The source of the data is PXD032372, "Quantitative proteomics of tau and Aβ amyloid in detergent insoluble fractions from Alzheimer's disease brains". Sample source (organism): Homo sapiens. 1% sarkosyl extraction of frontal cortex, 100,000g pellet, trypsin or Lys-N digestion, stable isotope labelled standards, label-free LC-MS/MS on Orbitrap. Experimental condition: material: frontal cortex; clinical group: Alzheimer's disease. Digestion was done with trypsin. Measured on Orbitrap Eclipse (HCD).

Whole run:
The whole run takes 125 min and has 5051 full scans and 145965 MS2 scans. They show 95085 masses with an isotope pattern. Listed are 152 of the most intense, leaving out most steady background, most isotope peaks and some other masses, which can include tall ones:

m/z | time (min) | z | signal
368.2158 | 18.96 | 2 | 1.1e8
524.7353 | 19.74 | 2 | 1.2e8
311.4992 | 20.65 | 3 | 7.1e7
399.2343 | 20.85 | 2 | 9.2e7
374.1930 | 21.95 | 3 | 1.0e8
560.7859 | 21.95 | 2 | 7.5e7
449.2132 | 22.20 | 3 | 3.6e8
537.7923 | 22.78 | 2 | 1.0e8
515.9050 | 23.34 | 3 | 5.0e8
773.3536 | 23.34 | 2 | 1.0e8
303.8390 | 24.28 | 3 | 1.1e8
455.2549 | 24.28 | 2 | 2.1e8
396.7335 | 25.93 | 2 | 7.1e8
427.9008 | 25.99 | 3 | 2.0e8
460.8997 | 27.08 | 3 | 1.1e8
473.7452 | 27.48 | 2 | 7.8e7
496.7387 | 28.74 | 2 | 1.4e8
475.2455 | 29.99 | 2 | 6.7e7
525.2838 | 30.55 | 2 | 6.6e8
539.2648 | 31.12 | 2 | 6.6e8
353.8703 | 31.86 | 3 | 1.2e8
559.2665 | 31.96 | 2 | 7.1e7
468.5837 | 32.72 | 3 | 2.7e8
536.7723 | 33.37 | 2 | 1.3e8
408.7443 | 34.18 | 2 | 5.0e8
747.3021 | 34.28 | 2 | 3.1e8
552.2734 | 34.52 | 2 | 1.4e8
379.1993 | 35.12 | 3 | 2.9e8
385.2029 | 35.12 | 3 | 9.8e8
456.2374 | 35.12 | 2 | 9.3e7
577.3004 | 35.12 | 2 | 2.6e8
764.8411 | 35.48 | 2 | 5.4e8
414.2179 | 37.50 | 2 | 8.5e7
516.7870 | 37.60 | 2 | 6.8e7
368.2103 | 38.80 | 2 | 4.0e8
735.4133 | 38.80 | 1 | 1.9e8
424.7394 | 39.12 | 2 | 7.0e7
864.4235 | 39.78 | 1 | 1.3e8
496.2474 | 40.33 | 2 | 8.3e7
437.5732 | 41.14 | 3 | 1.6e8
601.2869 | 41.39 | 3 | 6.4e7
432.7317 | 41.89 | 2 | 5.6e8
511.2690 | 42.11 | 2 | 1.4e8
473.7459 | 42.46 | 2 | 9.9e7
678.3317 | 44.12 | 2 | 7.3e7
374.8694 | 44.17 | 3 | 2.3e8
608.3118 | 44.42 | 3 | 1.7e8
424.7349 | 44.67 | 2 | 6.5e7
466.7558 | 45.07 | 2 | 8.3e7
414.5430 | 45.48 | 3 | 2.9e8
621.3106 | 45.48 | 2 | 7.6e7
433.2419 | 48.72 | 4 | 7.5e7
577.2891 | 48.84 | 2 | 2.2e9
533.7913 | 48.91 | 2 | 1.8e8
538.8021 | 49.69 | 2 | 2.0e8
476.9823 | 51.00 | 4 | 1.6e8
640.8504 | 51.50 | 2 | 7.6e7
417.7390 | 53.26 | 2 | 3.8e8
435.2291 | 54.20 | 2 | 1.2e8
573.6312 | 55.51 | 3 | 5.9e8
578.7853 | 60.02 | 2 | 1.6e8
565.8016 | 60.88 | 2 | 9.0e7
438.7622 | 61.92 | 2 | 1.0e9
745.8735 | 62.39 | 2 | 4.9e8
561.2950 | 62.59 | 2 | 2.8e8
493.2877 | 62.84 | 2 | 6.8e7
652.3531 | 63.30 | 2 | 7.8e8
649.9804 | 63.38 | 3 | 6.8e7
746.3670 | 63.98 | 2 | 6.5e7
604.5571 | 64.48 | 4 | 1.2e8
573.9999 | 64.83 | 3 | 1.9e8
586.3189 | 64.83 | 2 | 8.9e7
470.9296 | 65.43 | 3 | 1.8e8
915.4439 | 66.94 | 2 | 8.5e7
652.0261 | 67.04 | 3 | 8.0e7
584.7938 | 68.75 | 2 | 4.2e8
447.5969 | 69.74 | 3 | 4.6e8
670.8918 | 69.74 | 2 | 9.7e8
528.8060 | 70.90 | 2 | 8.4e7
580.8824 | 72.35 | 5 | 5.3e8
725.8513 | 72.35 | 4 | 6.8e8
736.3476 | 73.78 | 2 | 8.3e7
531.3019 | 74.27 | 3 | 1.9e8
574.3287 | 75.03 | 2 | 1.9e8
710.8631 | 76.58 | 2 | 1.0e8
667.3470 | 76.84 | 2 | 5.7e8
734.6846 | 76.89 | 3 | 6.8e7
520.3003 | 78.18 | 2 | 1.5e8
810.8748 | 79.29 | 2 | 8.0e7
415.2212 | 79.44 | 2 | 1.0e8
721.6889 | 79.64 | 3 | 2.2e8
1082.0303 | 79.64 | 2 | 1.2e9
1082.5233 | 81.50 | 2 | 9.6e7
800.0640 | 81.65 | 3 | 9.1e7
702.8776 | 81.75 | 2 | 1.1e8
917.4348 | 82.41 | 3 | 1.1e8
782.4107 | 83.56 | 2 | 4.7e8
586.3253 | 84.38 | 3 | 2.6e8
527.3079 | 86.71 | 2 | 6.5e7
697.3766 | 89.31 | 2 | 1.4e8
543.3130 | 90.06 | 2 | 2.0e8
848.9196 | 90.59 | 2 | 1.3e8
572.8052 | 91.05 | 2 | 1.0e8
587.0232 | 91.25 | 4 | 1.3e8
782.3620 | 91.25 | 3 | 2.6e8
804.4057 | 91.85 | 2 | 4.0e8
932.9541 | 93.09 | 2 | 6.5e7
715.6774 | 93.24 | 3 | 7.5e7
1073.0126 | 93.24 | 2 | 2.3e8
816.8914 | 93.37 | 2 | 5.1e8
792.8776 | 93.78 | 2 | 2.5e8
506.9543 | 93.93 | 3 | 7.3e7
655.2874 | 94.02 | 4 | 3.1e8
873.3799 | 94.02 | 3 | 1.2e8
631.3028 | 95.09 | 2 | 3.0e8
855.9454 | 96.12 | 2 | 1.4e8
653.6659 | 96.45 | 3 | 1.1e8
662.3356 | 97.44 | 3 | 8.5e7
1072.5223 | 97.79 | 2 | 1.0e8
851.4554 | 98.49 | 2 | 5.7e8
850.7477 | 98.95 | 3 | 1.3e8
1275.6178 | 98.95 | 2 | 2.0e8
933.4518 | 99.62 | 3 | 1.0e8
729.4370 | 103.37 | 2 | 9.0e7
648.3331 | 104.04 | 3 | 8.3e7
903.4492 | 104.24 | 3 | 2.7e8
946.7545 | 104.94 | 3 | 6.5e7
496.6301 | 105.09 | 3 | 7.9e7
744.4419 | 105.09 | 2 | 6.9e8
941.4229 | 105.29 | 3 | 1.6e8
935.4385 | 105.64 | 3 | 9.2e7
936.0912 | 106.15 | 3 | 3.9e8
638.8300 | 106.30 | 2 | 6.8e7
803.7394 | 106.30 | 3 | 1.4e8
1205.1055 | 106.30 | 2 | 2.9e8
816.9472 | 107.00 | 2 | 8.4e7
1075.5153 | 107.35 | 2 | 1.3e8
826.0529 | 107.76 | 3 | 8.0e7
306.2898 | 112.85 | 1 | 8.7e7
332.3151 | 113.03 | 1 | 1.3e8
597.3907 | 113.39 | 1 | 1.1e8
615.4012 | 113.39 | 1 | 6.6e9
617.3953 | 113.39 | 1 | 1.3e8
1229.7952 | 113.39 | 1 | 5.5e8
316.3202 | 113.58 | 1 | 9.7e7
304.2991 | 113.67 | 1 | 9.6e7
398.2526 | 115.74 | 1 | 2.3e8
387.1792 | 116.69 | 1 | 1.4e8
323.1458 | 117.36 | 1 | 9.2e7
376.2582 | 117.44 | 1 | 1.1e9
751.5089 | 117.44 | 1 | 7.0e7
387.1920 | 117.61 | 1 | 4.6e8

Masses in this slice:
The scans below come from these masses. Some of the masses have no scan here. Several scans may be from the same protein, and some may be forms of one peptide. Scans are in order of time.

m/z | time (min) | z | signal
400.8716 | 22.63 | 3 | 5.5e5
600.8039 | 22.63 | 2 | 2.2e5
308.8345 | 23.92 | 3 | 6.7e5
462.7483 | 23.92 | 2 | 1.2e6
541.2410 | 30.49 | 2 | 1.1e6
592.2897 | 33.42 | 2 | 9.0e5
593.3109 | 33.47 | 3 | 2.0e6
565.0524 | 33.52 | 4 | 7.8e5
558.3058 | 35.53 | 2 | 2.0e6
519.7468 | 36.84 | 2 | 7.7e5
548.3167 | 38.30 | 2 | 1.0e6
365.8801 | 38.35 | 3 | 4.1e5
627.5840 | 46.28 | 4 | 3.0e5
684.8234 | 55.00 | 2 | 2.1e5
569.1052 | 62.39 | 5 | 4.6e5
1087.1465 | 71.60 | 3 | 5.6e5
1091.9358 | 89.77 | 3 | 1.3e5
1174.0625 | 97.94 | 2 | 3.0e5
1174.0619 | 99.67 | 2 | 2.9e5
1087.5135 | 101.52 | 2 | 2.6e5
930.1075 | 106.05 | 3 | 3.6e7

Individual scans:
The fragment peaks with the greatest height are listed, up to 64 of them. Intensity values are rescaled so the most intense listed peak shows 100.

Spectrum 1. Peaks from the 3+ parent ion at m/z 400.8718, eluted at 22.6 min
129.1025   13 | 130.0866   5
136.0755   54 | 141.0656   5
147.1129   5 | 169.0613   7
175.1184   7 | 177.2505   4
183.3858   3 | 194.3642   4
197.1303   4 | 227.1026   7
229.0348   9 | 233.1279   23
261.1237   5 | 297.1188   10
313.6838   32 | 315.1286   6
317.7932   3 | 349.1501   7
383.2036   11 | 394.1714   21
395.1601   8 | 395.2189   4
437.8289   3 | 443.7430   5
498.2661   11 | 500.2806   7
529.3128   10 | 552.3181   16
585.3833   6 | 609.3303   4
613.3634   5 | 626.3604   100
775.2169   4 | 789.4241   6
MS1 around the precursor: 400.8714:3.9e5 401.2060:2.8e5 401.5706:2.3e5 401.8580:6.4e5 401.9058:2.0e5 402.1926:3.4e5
Peaks accounted for:
  147.1129 y(1)
  529.3128 y(4)
  626.3604 y(5)
  313.6838 y(5) 2+
  789.4241 y(6)
  395.2189 y(6) 2+
  443.7430 y(7) 2+
  315.1286 b(3)
  129.1025 y(1)-H2O
  130.0866 y(1)-NH3
  609.3303 y(5)-NH3
  169.0613 b(2)-NH3
  297.1188 b(3)-H2O
  394.1714 b(4)-H2O
  395.1601 b(4)-NH3
  227.1026 int EP
  233.1279 int PY-CO
  261.1237 int PY
  383.2036 int PER
  136.0755 imm. Y
Assignment: QGEPYPERPK
Posterior probability: 99%
From: Centrosomal protein of 170 kDa protein B (CEP170B, Q9Y4F5)

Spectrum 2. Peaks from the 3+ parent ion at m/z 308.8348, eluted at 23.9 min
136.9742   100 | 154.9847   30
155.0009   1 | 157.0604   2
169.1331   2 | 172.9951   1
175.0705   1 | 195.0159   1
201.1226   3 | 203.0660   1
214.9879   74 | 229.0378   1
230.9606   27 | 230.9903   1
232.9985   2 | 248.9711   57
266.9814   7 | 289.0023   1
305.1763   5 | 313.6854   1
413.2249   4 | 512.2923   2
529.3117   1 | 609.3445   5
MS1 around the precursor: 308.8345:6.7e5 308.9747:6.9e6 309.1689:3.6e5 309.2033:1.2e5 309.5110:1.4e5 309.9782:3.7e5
Peaks accounted for:
  413.2249 y(3)
  512.2923 y(4)
  609.3445 y(5)
  305.1763 y(5) 2+
  203.0660 b(2)
  175.0705 a(2)
Assignment: SDLPVHTR
Posterior probability: 90%
From: Centrosomal protein of 170 kDa protein B (CEP170B, Q9Y4F5)

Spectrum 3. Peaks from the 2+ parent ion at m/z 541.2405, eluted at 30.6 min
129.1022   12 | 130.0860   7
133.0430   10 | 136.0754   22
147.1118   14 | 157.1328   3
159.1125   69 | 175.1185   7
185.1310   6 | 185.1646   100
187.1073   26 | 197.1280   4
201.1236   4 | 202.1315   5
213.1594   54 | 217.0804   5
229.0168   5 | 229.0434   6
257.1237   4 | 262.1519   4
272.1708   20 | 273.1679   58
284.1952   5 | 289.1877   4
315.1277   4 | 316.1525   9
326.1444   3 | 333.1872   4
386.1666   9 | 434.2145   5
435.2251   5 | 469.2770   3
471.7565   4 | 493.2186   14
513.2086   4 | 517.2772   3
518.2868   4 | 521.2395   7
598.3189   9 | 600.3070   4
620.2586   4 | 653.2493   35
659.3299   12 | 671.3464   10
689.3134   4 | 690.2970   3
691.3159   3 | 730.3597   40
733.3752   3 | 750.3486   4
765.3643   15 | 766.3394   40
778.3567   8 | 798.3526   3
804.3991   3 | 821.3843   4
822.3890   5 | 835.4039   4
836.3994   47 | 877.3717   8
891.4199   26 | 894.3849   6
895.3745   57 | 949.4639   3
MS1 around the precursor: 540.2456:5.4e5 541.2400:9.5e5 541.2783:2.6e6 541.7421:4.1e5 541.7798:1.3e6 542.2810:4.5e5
Peaks accounted for:
  175.1185 y(1)
  262.1519 y(2)
  333.1872 y(3)
  493.2186 y(4)
  653.2493 y(5)
  766.3394 y(6)
  895.3745 y(7)
  187.1073 b(2)
  316.1525 b(3)
  877.3717 y(7)-H2O
  159.1125 a(2)
  133.0430 imm. C(cam)
Assignment: SVELC[+57.0215]C[+57.0215]ASR
Posterior probability: 99%
From: Centrosomal protein of 170 kDa protein B (CEP170B, Q9Y4F5)

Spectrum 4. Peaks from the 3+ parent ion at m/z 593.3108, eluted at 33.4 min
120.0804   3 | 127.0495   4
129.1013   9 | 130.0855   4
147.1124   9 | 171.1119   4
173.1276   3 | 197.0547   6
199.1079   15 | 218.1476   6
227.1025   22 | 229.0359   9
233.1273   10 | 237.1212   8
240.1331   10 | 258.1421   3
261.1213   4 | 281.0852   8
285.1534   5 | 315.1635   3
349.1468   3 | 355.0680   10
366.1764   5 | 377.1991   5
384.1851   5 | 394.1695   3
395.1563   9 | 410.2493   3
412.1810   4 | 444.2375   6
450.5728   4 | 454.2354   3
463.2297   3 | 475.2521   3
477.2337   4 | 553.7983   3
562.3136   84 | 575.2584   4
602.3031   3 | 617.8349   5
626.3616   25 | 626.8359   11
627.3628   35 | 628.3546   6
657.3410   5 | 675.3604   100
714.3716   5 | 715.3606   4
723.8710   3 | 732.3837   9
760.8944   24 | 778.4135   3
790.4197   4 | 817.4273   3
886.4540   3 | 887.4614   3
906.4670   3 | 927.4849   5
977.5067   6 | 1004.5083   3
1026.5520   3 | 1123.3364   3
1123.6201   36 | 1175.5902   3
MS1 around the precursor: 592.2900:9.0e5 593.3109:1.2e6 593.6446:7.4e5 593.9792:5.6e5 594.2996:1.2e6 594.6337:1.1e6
Peaks accounted for:
  147.1124 y(1)
  218.1476 y(2)
  475.2521 y(4)
  714.3716 y(7)
  927.4849 y(9)
  1026.5520 y(10)
  1123.6201 y(11)
  562.3136 y(11) 2+
  626.8359 y(12) 2+
  675.3604 y(13) 2+
  732.3837 y(14) 2+
  760.8944 y(15) 2+
  817.4273 y(16) 2+
  258.1421 b(3)
  315.1635 b(4)
  129.1013 y(1)-H2O
  130.0855 y(1)-NH3
  553.7983 y(11)-NH3 2+
  617.8349 y(12)-H2O 2+
  723.8710 y(14)-NH3 2+
  127.0495 b(2)-H2O
  240.1331 b(3)-H2O
  412.1810 b(5)-NH3
  171.1119 int LG
  199.1079 int PE-CO
  227.1025 int PE
  285.1534 int LGN
  410.2493 int PVGR
Assignment: GSLGNPEPVGRPAAEQAK
Posterior probability: 99%
From: Centrosomal protein of 170 kDa protein B (CEP170B, Q9Y4F5)

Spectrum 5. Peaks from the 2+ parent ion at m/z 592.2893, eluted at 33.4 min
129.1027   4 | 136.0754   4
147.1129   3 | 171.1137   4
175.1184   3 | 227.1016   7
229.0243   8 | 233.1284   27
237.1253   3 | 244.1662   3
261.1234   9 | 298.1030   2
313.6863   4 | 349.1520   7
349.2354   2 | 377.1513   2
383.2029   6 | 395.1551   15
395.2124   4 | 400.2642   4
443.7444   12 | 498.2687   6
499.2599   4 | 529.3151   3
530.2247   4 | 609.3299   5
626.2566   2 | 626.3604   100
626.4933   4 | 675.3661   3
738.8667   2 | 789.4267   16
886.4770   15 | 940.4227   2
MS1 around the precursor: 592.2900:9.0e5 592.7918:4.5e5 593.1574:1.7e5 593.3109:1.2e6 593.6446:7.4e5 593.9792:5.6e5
Against scan 1, this peptide measures about 17.03 Da lighter. Shared peaks include that scan's y(1), y(4), y(5), y(5) 2+, y(6), y(6) 2+ and y(7) 2+. Shifted by that mass: scan 1's b(3) to 298.1030.
Peaks accounted for:
  147.1129 y(1)
  244.1662 y(2)
  400.2642 y(3)
  529.3151 y(4)
  626.3604 y(5)
  313.6863 y(5) 2+
  789.4267 y(6)
  395.2124 y(6) 2+
  886.4770 y(7)
  443.7444 y(7) 2+
  298.1030 b(3)
  395.1551 b(4)
  940.4227 b(8)
  129.1027 y(1)-H2O
  609.3299 y(5)-NH3
  499.2599 y(8)-H2O 2+
  377.1513 b(4)-H2O
  227.1016 int EP
  233.1284 int PY-CO
  261.1234 int PY
  383.2029 int PER
  136.0754 imm. Y
Assignment: [-17.0265]-QGEPYPERPK
Posterior probability: 99%
From: Centrosomal protein of 170 kDa protein B (CEP170B, Q9Y4F5)

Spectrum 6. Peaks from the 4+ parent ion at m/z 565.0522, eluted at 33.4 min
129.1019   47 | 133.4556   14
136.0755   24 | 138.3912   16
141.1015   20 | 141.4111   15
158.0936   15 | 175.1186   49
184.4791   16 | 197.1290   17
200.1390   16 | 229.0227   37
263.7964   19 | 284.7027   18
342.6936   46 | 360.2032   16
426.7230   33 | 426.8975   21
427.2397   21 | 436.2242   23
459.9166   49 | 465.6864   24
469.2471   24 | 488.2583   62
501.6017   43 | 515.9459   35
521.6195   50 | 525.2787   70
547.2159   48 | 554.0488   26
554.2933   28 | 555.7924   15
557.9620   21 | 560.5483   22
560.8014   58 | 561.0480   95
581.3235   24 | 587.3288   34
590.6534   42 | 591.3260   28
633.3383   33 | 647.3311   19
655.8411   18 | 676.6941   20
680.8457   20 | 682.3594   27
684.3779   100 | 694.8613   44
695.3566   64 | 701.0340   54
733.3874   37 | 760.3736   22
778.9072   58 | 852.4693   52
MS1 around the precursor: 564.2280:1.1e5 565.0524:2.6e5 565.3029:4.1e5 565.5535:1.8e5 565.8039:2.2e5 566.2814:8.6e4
Peaks accounted for:
  175.1186 y(1)
  360.2032 y(4)
  488.2583 y(5)
  587.3288 y(6)
  684.3779 y(7)
  342.6936 y(7) 2+
  852.4693 y(9)
  521.6195 y(15) 3+
  701.0340 y(21) 3+
  695.3566 b(7)
  436.2242 b(12) 3+
  469.2471 b(13) 3+
  501.6017 b(14) 3+
  525.2787 b(15) 3+
  590.6534 b(17) 3+
  633.3383 b(18) 3+
  158.0936 y(1)-NH3
  694.8613 b(13)-NH3 2+
  778.9072 b(15)-NH3 2+
  560.5483 precursor-H2O 4+
  560.8014 precursor-NH3 4+
  197.1290 int VP
  561.0480 precursor-NH3 4+ isotope
Assignment: RGPTPADRDRPSVPAPVQAGGR
Posterior probability: 90%
From: Centrosomal protein of 170 kDa protein B (CEP170B, Q9Y4F5)

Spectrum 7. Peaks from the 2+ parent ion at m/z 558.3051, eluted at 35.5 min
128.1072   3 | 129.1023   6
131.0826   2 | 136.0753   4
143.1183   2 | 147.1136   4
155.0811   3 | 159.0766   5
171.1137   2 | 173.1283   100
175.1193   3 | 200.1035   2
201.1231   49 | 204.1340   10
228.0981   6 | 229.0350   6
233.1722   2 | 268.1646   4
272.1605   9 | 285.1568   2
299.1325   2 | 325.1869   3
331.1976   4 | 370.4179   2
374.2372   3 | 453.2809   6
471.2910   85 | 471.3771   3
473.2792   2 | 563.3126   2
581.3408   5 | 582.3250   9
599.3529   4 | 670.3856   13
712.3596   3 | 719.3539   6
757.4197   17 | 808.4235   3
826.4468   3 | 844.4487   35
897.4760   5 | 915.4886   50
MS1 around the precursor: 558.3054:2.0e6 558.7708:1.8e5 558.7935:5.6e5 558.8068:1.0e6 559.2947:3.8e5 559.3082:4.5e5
Peaks accounted for:
  147.1136 y(1)
  204.1340 y(2)
  374.2372 y(4)
  471.2910 y(5)
  599.3529 y(6)
  670.3856 y(7)
  757.4197 y(8)
  844.4487 y(9)
  915.4886 y(10)
  201.1231 b(2)
  272.1605 b(3)
  129.1023 y(1)-H2O
  582.3250 y(6)-NH3
  826.4468 y(9)-H2O
  897.4760 y(10)-H2O
  173.1283 a(2)
  131.0826 int AS-CO
  143.1183 int GL-CO
  155.0811 int PG
  159.0766 int AS
  171.1137 int GL
  200.1035 int AQ
  268.1646 int PGL
  325.1869 int PGLG
Assignment: SLASSAQPGLGK
Posterior probability: 99%
From: Centrosomal protein of 170 kDa protein B (CEP170B, Q9Y4F5)

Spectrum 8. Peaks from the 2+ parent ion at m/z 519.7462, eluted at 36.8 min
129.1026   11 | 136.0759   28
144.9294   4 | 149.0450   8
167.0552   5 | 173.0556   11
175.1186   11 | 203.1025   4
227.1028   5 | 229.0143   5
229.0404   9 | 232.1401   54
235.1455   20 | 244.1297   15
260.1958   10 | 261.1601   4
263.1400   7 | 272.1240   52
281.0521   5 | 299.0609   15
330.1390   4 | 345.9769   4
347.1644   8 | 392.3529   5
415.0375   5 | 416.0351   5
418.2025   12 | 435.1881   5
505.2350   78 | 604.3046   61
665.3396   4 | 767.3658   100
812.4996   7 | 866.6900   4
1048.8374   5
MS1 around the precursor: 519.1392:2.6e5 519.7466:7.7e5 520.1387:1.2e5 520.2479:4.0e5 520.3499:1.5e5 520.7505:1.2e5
Peaks accounted for:
  175.1186 y(1)
  232.1401 y(2)
  347.1644 y(3)
  418.2025 y(4)
  505.2350 y(5)
  604.3046 y(6)
  767.3658 y(7)
  173.0556 b(2)
  272.1240 b(3)
  435.1881 b(4)
  330.1390 y(3)-NH3
  244.1297 a(3)
  235.1455 int VY-CO
  263.1400 int VY
  136.0759 imm. Y
Assignment: DGVYVSAN[+0.9840]GR
Posterior probability: 99%
From: Centrosomal protein of 170 kDa protein B (CEP170B, Q9Y4F5)

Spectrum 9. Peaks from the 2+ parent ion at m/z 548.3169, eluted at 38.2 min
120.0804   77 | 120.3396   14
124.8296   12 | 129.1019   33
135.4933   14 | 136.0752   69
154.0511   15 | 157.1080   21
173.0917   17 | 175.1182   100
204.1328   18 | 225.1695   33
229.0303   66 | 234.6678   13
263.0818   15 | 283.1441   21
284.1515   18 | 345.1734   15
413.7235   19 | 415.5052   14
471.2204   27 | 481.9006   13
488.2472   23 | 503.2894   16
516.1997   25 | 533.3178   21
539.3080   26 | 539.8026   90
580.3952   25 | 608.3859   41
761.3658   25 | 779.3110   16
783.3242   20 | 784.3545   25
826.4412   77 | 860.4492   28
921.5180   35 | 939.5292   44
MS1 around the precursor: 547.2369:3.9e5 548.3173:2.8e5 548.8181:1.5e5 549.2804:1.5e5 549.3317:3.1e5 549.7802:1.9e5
Peaks accounted for:
  175.1182 y(1)
  488.2472 y(4)
  826.4412 y(7)
  413.7235 y(7) 2+
  939.5292 y(8)
  608.3859 b(5)
  921.5180 b(8)
  157.1080 y(1)-H2O
  471.2204 y(4)-NH3
  580.3952 a(5)
  539.3080 precursor-H2O 2+
  539.8026 precursor-NH3 2+
Assignment: RLPQLPSER
Posterior probability: 99%
From: Centrosomal protein of 170 kDa protein B (CEP170B, Q9Y4F5)

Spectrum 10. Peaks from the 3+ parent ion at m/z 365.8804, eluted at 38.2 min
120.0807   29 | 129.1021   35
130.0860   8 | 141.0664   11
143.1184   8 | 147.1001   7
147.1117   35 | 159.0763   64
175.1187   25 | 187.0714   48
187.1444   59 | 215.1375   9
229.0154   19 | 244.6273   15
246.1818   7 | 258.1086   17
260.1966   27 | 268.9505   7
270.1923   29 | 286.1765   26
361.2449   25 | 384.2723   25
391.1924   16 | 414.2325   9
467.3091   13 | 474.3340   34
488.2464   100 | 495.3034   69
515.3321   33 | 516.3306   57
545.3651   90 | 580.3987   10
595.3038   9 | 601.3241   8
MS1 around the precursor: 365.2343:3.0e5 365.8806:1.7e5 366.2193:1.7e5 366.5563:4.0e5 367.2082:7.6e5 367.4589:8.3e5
Peaks accounted for:
  175.1187 y(1)
  391.1924 y(3)
  488.2464 y(4)
  244.6273 y(4) 2+
  601.3241 y(5)
  270.1923 b(2)
  495.3034 b(4)
  467.3091 a(4)
Assignment: RLPQLPSER
Posterior probability: 99%
From: Centrosomal protein of 170 kDa protein B (CEP170B, Q9Y4F5)

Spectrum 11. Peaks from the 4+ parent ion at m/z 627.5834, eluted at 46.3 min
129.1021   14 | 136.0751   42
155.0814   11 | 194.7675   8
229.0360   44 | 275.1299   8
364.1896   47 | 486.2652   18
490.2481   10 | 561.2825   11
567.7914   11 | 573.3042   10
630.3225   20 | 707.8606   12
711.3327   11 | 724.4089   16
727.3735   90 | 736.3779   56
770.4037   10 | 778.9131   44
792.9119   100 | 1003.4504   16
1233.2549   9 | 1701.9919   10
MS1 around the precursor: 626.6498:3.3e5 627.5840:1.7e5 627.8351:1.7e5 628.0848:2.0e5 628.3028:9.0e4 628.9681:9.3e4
Peaks accounted for:
  486.2652 y(5)
  573.3042 y(6)
  630.3225 y(7)
  727.3735 y(8)
  364.1896 y(8) 2+
  724.4089 b(8)
  707.8606 b(14) 2+
  736.3779 b(15) 2+
  792.9119 b(16) 2+
  129.1021 y(1)-H2O
  155.0814 int PG
Assignment: ASRPLGAAPQAEHQGLPVPGSPGGQK
Posterior probability: 90%
From: Centrosomal protein of 170 kDa protein B (CEP170B, Q9Y4F5)

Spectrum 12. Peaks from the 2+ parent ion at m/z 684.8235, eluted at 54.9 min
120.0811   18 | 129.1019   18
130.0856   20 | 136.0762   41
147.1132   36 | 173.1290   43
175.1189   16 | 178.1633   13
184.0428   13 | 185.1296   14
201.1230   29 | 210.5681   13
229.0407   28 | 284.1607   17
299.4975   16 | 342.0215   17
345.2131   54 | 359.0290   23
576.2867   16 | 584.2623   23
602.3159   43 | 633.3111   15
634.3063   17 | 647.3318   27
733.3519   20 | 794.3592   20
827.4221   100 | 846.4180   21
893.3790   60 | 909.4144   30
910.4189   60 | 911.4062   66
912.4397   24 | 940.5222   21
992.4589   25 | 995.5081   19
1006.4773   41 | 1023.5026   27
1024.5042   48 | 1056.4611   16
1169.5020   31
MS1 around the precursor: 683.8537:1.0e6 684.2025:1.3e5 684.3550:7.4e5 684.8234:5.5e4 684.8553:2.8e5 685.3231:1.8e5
Peaks accounted for:
  175.1189 y(1)
  576.2867 y(4)
  647.3318 y(5)
  794.3592 y(6)
  1056.4611 y(8)
  185.1296 b(2)
  992.4589 y(8)-CH4SO
  120.0811 imm. F
Assignment: LAQDFM[+15.9949]AQC[+57.0215]LR
Posterior probability: 90%
From: Centrosomal protein of 170 kDa protein B (CEP170B, Q9Y4F5)

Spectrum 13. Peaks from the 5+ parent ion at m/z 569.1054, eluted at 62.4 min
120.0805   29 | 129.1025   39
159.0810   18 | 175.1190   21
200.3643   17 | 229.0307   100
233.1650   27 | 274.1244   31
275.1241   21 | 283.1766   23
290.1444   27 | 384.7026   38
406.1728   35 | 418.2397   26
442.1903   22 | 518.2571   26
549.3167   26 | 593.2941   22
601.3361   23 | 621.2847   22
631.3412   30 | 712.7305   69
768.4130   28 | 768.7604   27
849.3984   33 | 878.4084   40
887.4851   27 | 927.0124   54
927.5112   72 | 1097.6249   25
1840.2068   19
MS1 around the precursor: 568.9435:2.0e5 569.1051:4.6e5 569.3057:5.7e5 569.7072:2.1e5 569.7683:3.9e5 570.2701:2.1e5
Peaks accounted for:
  175.1190 y(1)
  418.2397 y(4)
  887.4851 y(8)
  1097.6249 y(10)
  549.3167 y(10) 2+
  927.0124 y(17) 2+
  768.4130 y(22) 3+
  442.1903 b(5)
  283.1766 int PGK
  927.5112 y(17) 2+ isotope
Assignment: EPASGPPAPGKPPHISSHPLLQDLAATR
Posterior probability: 90%
From: Centrosomal protein of 170 kDa protein B (CEP170B, Q9Y4F5)

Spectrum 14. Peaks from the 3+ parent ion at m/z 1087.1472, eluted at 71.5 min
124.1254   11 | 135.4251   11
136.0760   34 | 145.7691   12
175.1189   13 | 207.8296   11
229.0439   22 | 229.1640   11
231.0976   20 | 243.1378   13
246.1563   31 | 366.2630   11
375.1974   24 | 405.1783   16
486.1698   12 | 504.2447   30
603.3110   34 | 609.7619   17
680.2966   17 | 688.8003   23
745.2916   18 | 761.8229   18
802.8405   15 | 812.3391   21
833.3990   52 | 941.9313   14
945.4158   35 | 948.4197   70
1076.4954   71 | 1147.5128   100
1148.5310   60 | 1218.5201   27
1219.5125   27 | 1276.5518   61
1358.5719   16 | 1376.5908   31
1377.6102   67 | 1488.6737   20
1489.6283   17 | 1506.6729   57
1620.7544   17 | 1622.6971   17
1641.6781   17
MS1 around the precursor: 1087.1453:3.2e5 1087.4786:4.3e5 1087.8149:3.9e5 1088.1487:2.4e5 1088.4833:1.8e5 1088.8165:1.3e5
Peaks accounted for:
  175.1189 y(1)
  246.1563 y(2)
  375.1974 y(3)
  504.2447 y(4)
  603.3110 y(5)
  833.3990 y(7)
  948.4197 y(8)
  1076.4954 y(9)
  1147.5128 y(10)
  1276.5518 y(11)
  1377.6102 y(12)
  1506.6729 y(13)
  745.2916 b(6)
  945.4158 b(8)
  1218.5201 b(11)
  609.7619 b(11) 2+
  1376.5908 b(13)
  688.8003 b(13) 2+
  941.9313 b(17) 2+
  680.2966 y(12)-H2O 2+
  1488.6737 y(13)-H2O
  1489.6283 y(13)-NH3
  1358.5719 b(13)-H2O
  761.8229 b(14)-NH3 2+
  1622.6971 b(15)-H2O
  812.3391 b(15)-NH3 2+
  229.1640 a(2)
  231.0976 int ET
  136.0760 imm. Y
Assignment: KQEEDDSLSDAGTYTIETEAQDTEVEEAR
Posterior probability: 99%
From: Centrosomal protein of 170 kDa protein B (CEP170B, Q9Y4F5)

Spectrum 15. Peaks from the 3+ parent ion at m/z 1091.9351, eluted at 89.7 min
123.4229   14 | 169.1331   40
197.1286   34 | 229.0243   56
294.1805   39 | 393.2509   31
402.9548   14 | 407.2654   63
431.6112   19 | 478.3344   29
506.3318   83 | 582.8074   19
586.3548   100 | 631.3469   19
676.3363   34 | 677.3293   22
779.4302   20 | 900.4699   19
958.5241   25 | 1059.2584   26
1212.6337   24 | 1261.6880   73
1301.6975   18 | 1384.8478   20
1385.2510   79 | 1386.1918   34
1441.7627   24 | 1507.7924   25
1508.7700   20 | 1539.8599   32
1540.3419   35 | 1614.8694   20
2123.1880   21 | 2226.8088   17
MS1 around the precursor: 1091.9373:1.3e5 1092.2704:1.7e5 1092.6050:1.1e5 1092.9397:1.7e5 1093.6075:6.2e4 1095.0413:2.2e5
Peaks accounted for:
  586.3548 y(5)
  582.8074 y(11) 2+
  1261.6880 y(12)
  631.3469 y(12) 2+
  197.1286 b(2)
  294.1805 b(3)
  393.2509 b(4)
  506.3318 b(5)
  1441.7627 y(14)-H2O
  169.1331 a(2)
  407.2654 int PPVL
Assignment: VPPVLPAPLTPHGTSPVGPPTPPPAPTDPQLTK
Posterior probability: 60%
From: Centrosomal protein of 170 kDa protein B (CEP170B, Q9Y4F5), if the peptide is right

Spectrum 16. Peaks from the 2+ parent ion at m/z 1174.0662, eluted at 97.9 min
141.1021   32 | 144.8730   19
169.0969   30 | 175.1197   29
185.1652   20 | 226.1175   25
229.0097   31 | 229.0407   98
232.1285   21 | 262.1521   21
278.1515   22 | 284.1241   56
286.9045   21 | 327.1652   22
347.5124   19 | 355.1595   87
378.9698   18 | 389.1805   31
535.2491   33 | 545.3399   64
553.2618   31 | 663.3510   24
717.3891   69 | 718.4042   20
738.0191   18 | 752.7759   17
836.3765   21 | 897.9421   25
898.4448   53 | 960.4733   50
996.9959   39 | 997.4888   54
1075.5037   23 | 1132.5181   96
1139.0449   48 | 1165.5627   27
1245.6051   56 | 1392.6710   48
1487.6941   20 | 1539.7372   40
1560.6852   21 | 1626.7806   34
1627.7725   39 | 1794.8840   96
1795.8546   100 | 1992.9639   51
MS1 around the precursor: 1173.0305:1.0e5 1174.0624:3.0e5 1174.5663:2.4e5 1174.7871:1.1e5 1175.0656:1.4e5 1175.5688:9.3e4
Peaks accounted for:
  175.1197 y(1)
  262.1521 y(2)
  545.3399 y(5)
  717.3891 y(7)
  960.4733 y(9)
  1075.5037 y(10)
  1132.5181 y(11)
  1245.6051 y(12)
  1392.6710 y(13)
  1539.7372 y(14)
  1626.7806 y(15)
  1794.8840 y(17)
  897.9421 y(17) 2+
  1992.9639 y(19)
  996.9959 y(19) 2+
  169.0969 b(2)
  226.1175 b(3)
  355.1595 b(4)
  553.2618 b(6)
  535.2491 b(6)-H2O
  141.1021 a(2)
  327.1652 a(4)
  1165.5627 precursor-NH3 2+
  284.1241 int PGE
  663.3510 int PASFFI
  898.4448 y(17) 2+ isotope
  997.4888 y(19) 2+ isotope
  1627.7725 y(15) isotope
Assignment: APGEPTPASFFIGDQN[+0.9840]GDAVLSR
Posterior probability: 98%
From: Centrosomal protein of 170 kDa protein B (CEP170B, Q9Y4F5)

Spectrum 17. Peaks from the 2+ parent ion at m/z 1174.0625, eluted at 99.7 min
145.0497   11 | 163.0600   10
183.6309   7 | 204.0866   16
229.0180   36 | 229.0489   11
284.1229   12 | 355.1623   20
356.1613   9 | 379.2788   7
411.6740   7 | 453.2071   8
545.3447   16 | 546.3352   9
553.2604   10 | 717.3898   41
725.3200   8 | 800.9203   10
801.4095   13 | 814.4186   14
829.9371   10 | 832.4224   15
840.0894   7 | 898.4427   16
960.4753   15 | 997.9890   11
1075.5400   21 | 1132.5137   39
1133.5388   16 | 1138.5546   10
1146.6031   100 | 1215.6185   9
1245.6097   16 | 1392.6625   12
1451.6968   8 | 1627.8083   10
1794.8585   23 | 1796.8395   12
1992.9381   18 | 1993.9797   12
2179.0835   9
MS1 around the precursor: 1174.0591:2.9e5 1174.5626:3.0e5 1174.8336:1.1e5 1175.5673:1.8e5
Same precursor as scan 16, but 2 min later. Recurring here: that scan's y(5), y(7), y(9), y(11), y(12), y(13), y(17) and y(19).
Peaks accounted for:
  545.3447 y(5)
  717.3898 y(7)
  832.4224 y(8)
  960.4753 y(9)
  1132.5137 y(11)
  1245.6097 y(12)
  1392.6625 y(13)
  1794.8585 y(17)
  1992.9381 y(19)
  1138.5546 y(22) 2+
  355.1623 b(4)
  553.2604 b(6)
  1215.6185 b(12)
  814.4186 y(8)-H2O
  284.1229 int PGE
Assignment: APGEPTPASFFIGDQN[+0.9840]GDAVLSR
Posterior probability: 90%
From: Centrosomal protein of 170 kDa protein B (CEP170B, Q9Y4F5)

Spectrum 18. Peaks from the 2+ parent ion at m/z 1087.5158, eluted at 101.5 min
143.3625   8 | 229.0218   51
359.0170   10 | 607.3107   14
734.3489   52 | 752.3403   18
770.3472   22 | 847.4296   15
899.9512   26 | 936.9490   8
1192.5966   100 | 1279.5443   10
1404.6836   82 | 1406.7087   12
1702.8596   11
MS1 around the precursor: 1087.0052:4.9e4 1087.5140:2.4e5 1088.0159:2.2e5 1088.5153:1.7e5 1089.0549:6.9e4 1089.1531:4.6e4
Peaks accounted for:
  734.3489 y(6)
  847.4296 y(7)
  1192.5966 y(10)
  1404.6836 y(12)
  899.9512 y(16) 2+
  770.3472 b(8)
  752.3403 b(8)-H2O
  607.3107 int PPSLPD
Assignment: ASC[+57.0215]GPPSLPDPTFLPDAERF
Posterior probability: 90%
From: Centrosomal protein of 170 kDa protein B (CEP170B, Q9Y4F5)

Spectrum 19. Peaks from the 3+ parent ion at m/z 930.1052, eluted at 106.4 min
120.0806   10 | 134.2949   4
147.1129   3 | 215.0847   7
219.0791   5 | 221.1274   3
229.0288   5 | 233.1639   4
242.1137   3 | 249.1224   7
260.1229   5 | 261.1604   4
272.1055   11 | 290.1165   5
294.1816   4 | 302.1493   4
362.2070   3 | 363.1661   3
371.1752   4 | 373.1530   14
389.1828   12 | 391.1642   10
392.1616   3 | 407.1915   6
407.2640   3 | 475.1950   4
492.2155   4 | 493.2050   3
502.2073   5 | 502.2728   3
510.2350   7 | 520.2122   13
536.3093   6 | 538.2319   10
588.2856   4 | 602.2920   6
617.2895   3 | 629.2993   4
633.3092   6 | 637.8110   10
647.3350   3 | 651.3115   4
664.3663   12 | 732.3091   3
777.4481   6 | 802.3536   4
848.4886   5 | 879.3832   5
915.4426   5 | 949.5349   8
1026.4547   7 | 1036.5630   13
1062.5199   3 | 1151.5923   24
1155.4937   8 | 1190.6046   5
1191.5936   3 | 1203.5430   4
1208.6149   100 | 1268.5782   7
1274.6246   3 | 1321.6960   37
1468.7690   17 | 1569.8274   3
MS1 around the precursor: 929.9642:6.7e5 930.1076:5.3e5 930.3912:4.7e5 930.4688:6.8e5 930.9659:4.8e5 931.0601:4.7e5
Peaks accounted for:
  617.2895 y(5)
  732.3091 y(6)
  879.3832 y(7)
  1026.4547 y(8)
  1155.4937 y(9)
  1268.5782 y(10)
  602.2920 b(10) 2+
  1274.6246 b(11)
  637.8110 b(11) 2+
  629.2993 b(11)-NH3 2+
  120.0806 imm. F
Assignment: DPQELLHNQQAFVIEFFDEDTPR
Posterior probability: 90%
From: Centrosomal protein of 170 kDa protein B (CEP170B, Q9Y4F5)

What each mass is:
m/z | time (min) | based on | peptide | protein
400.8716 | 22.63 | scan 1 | QGEPYPERPK | CEP170B
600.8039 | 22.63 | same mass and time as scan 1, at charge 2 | QGEPYPERPK | CEP170B
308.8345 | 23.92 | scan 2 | SDLPVHTR | CEP170B
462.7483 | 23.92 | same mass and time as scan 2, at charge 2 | SDLPVHTR | CEP170B
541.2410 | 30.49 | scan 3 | SVELC[+57.0215]C[+57.0215]ASR | CEP170B
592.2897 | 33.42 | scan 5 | [-17.0265]-QGEPYPERPK | CEP170B
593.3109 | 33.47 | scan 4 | GSLGNPEPVGRPAAEQAK | CEP170B
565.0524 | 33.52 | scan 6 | RGPTPADRDRPSVPAPVQAGGR | CEP170B
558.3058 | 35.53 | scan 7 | SLASSAQPGLGK | CEP170B
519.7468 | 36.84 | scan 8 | DGVYVSAN[+0.9840]GR | CEP170B
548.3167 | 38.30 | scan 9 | RLPQLPSER | CEP170B
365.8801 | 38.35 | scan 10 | RLPQLPSER | CEP170B
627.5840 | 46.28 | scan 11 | ASRPLGAAPQAEHQGLPVPGSPGGQK | CEP170B
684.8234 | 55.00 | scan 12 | LAQDFM[+15.9949]AQC[+57.0215]LR | CEP170B
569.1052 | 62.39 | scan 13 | EPASGPPAPGKPPHISSHPLLQDLAATR | CEP170B
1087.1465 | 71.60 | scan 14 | KQEEDDSLSDAGTYTIETEAQDTEVEEAR | CEP170B
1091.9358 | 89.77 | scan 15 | VPPVLPAPLTPHGTSPVGPPTPPPAPTDPQLTK (uncertain) | CEP170B, if the peptide is right
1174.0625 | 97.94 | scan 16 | APGEPTPASFFIGDQN[+0.9840]GDAVLSR | CEP170B
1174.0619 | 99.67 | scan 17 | APGEPTPASFFIGDQN[+0.9840]GDAVLSR | CEP170B
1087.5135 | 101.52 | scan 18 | ASC[+57.0215]GPPSLPDPTFLPDAERF | CEP170B
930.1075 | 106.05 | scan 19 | DPQELLHNQQAFVIEFFDEDTPR | CEP170B

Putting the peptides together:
- Scans 1, 2, 3, 4, 5, 6, 7, 8, 9, 10, 11, 12, 13, 14, 16, 17, 18 and 19: 15 peptides of Centrosomal protein of 170 kDa protein B (CEP170B, Q9Y4F5). These scans cover residues 187-196, 340-347, 393-415, 436-457, 499-509, 557-585, 635-660, 700-708, 788-810, 834-843, 872-899, 1145-1162, 1199-1207, 1527-1538 and 1568-1587 of its 1589 residues. Scan 15 may belong here too.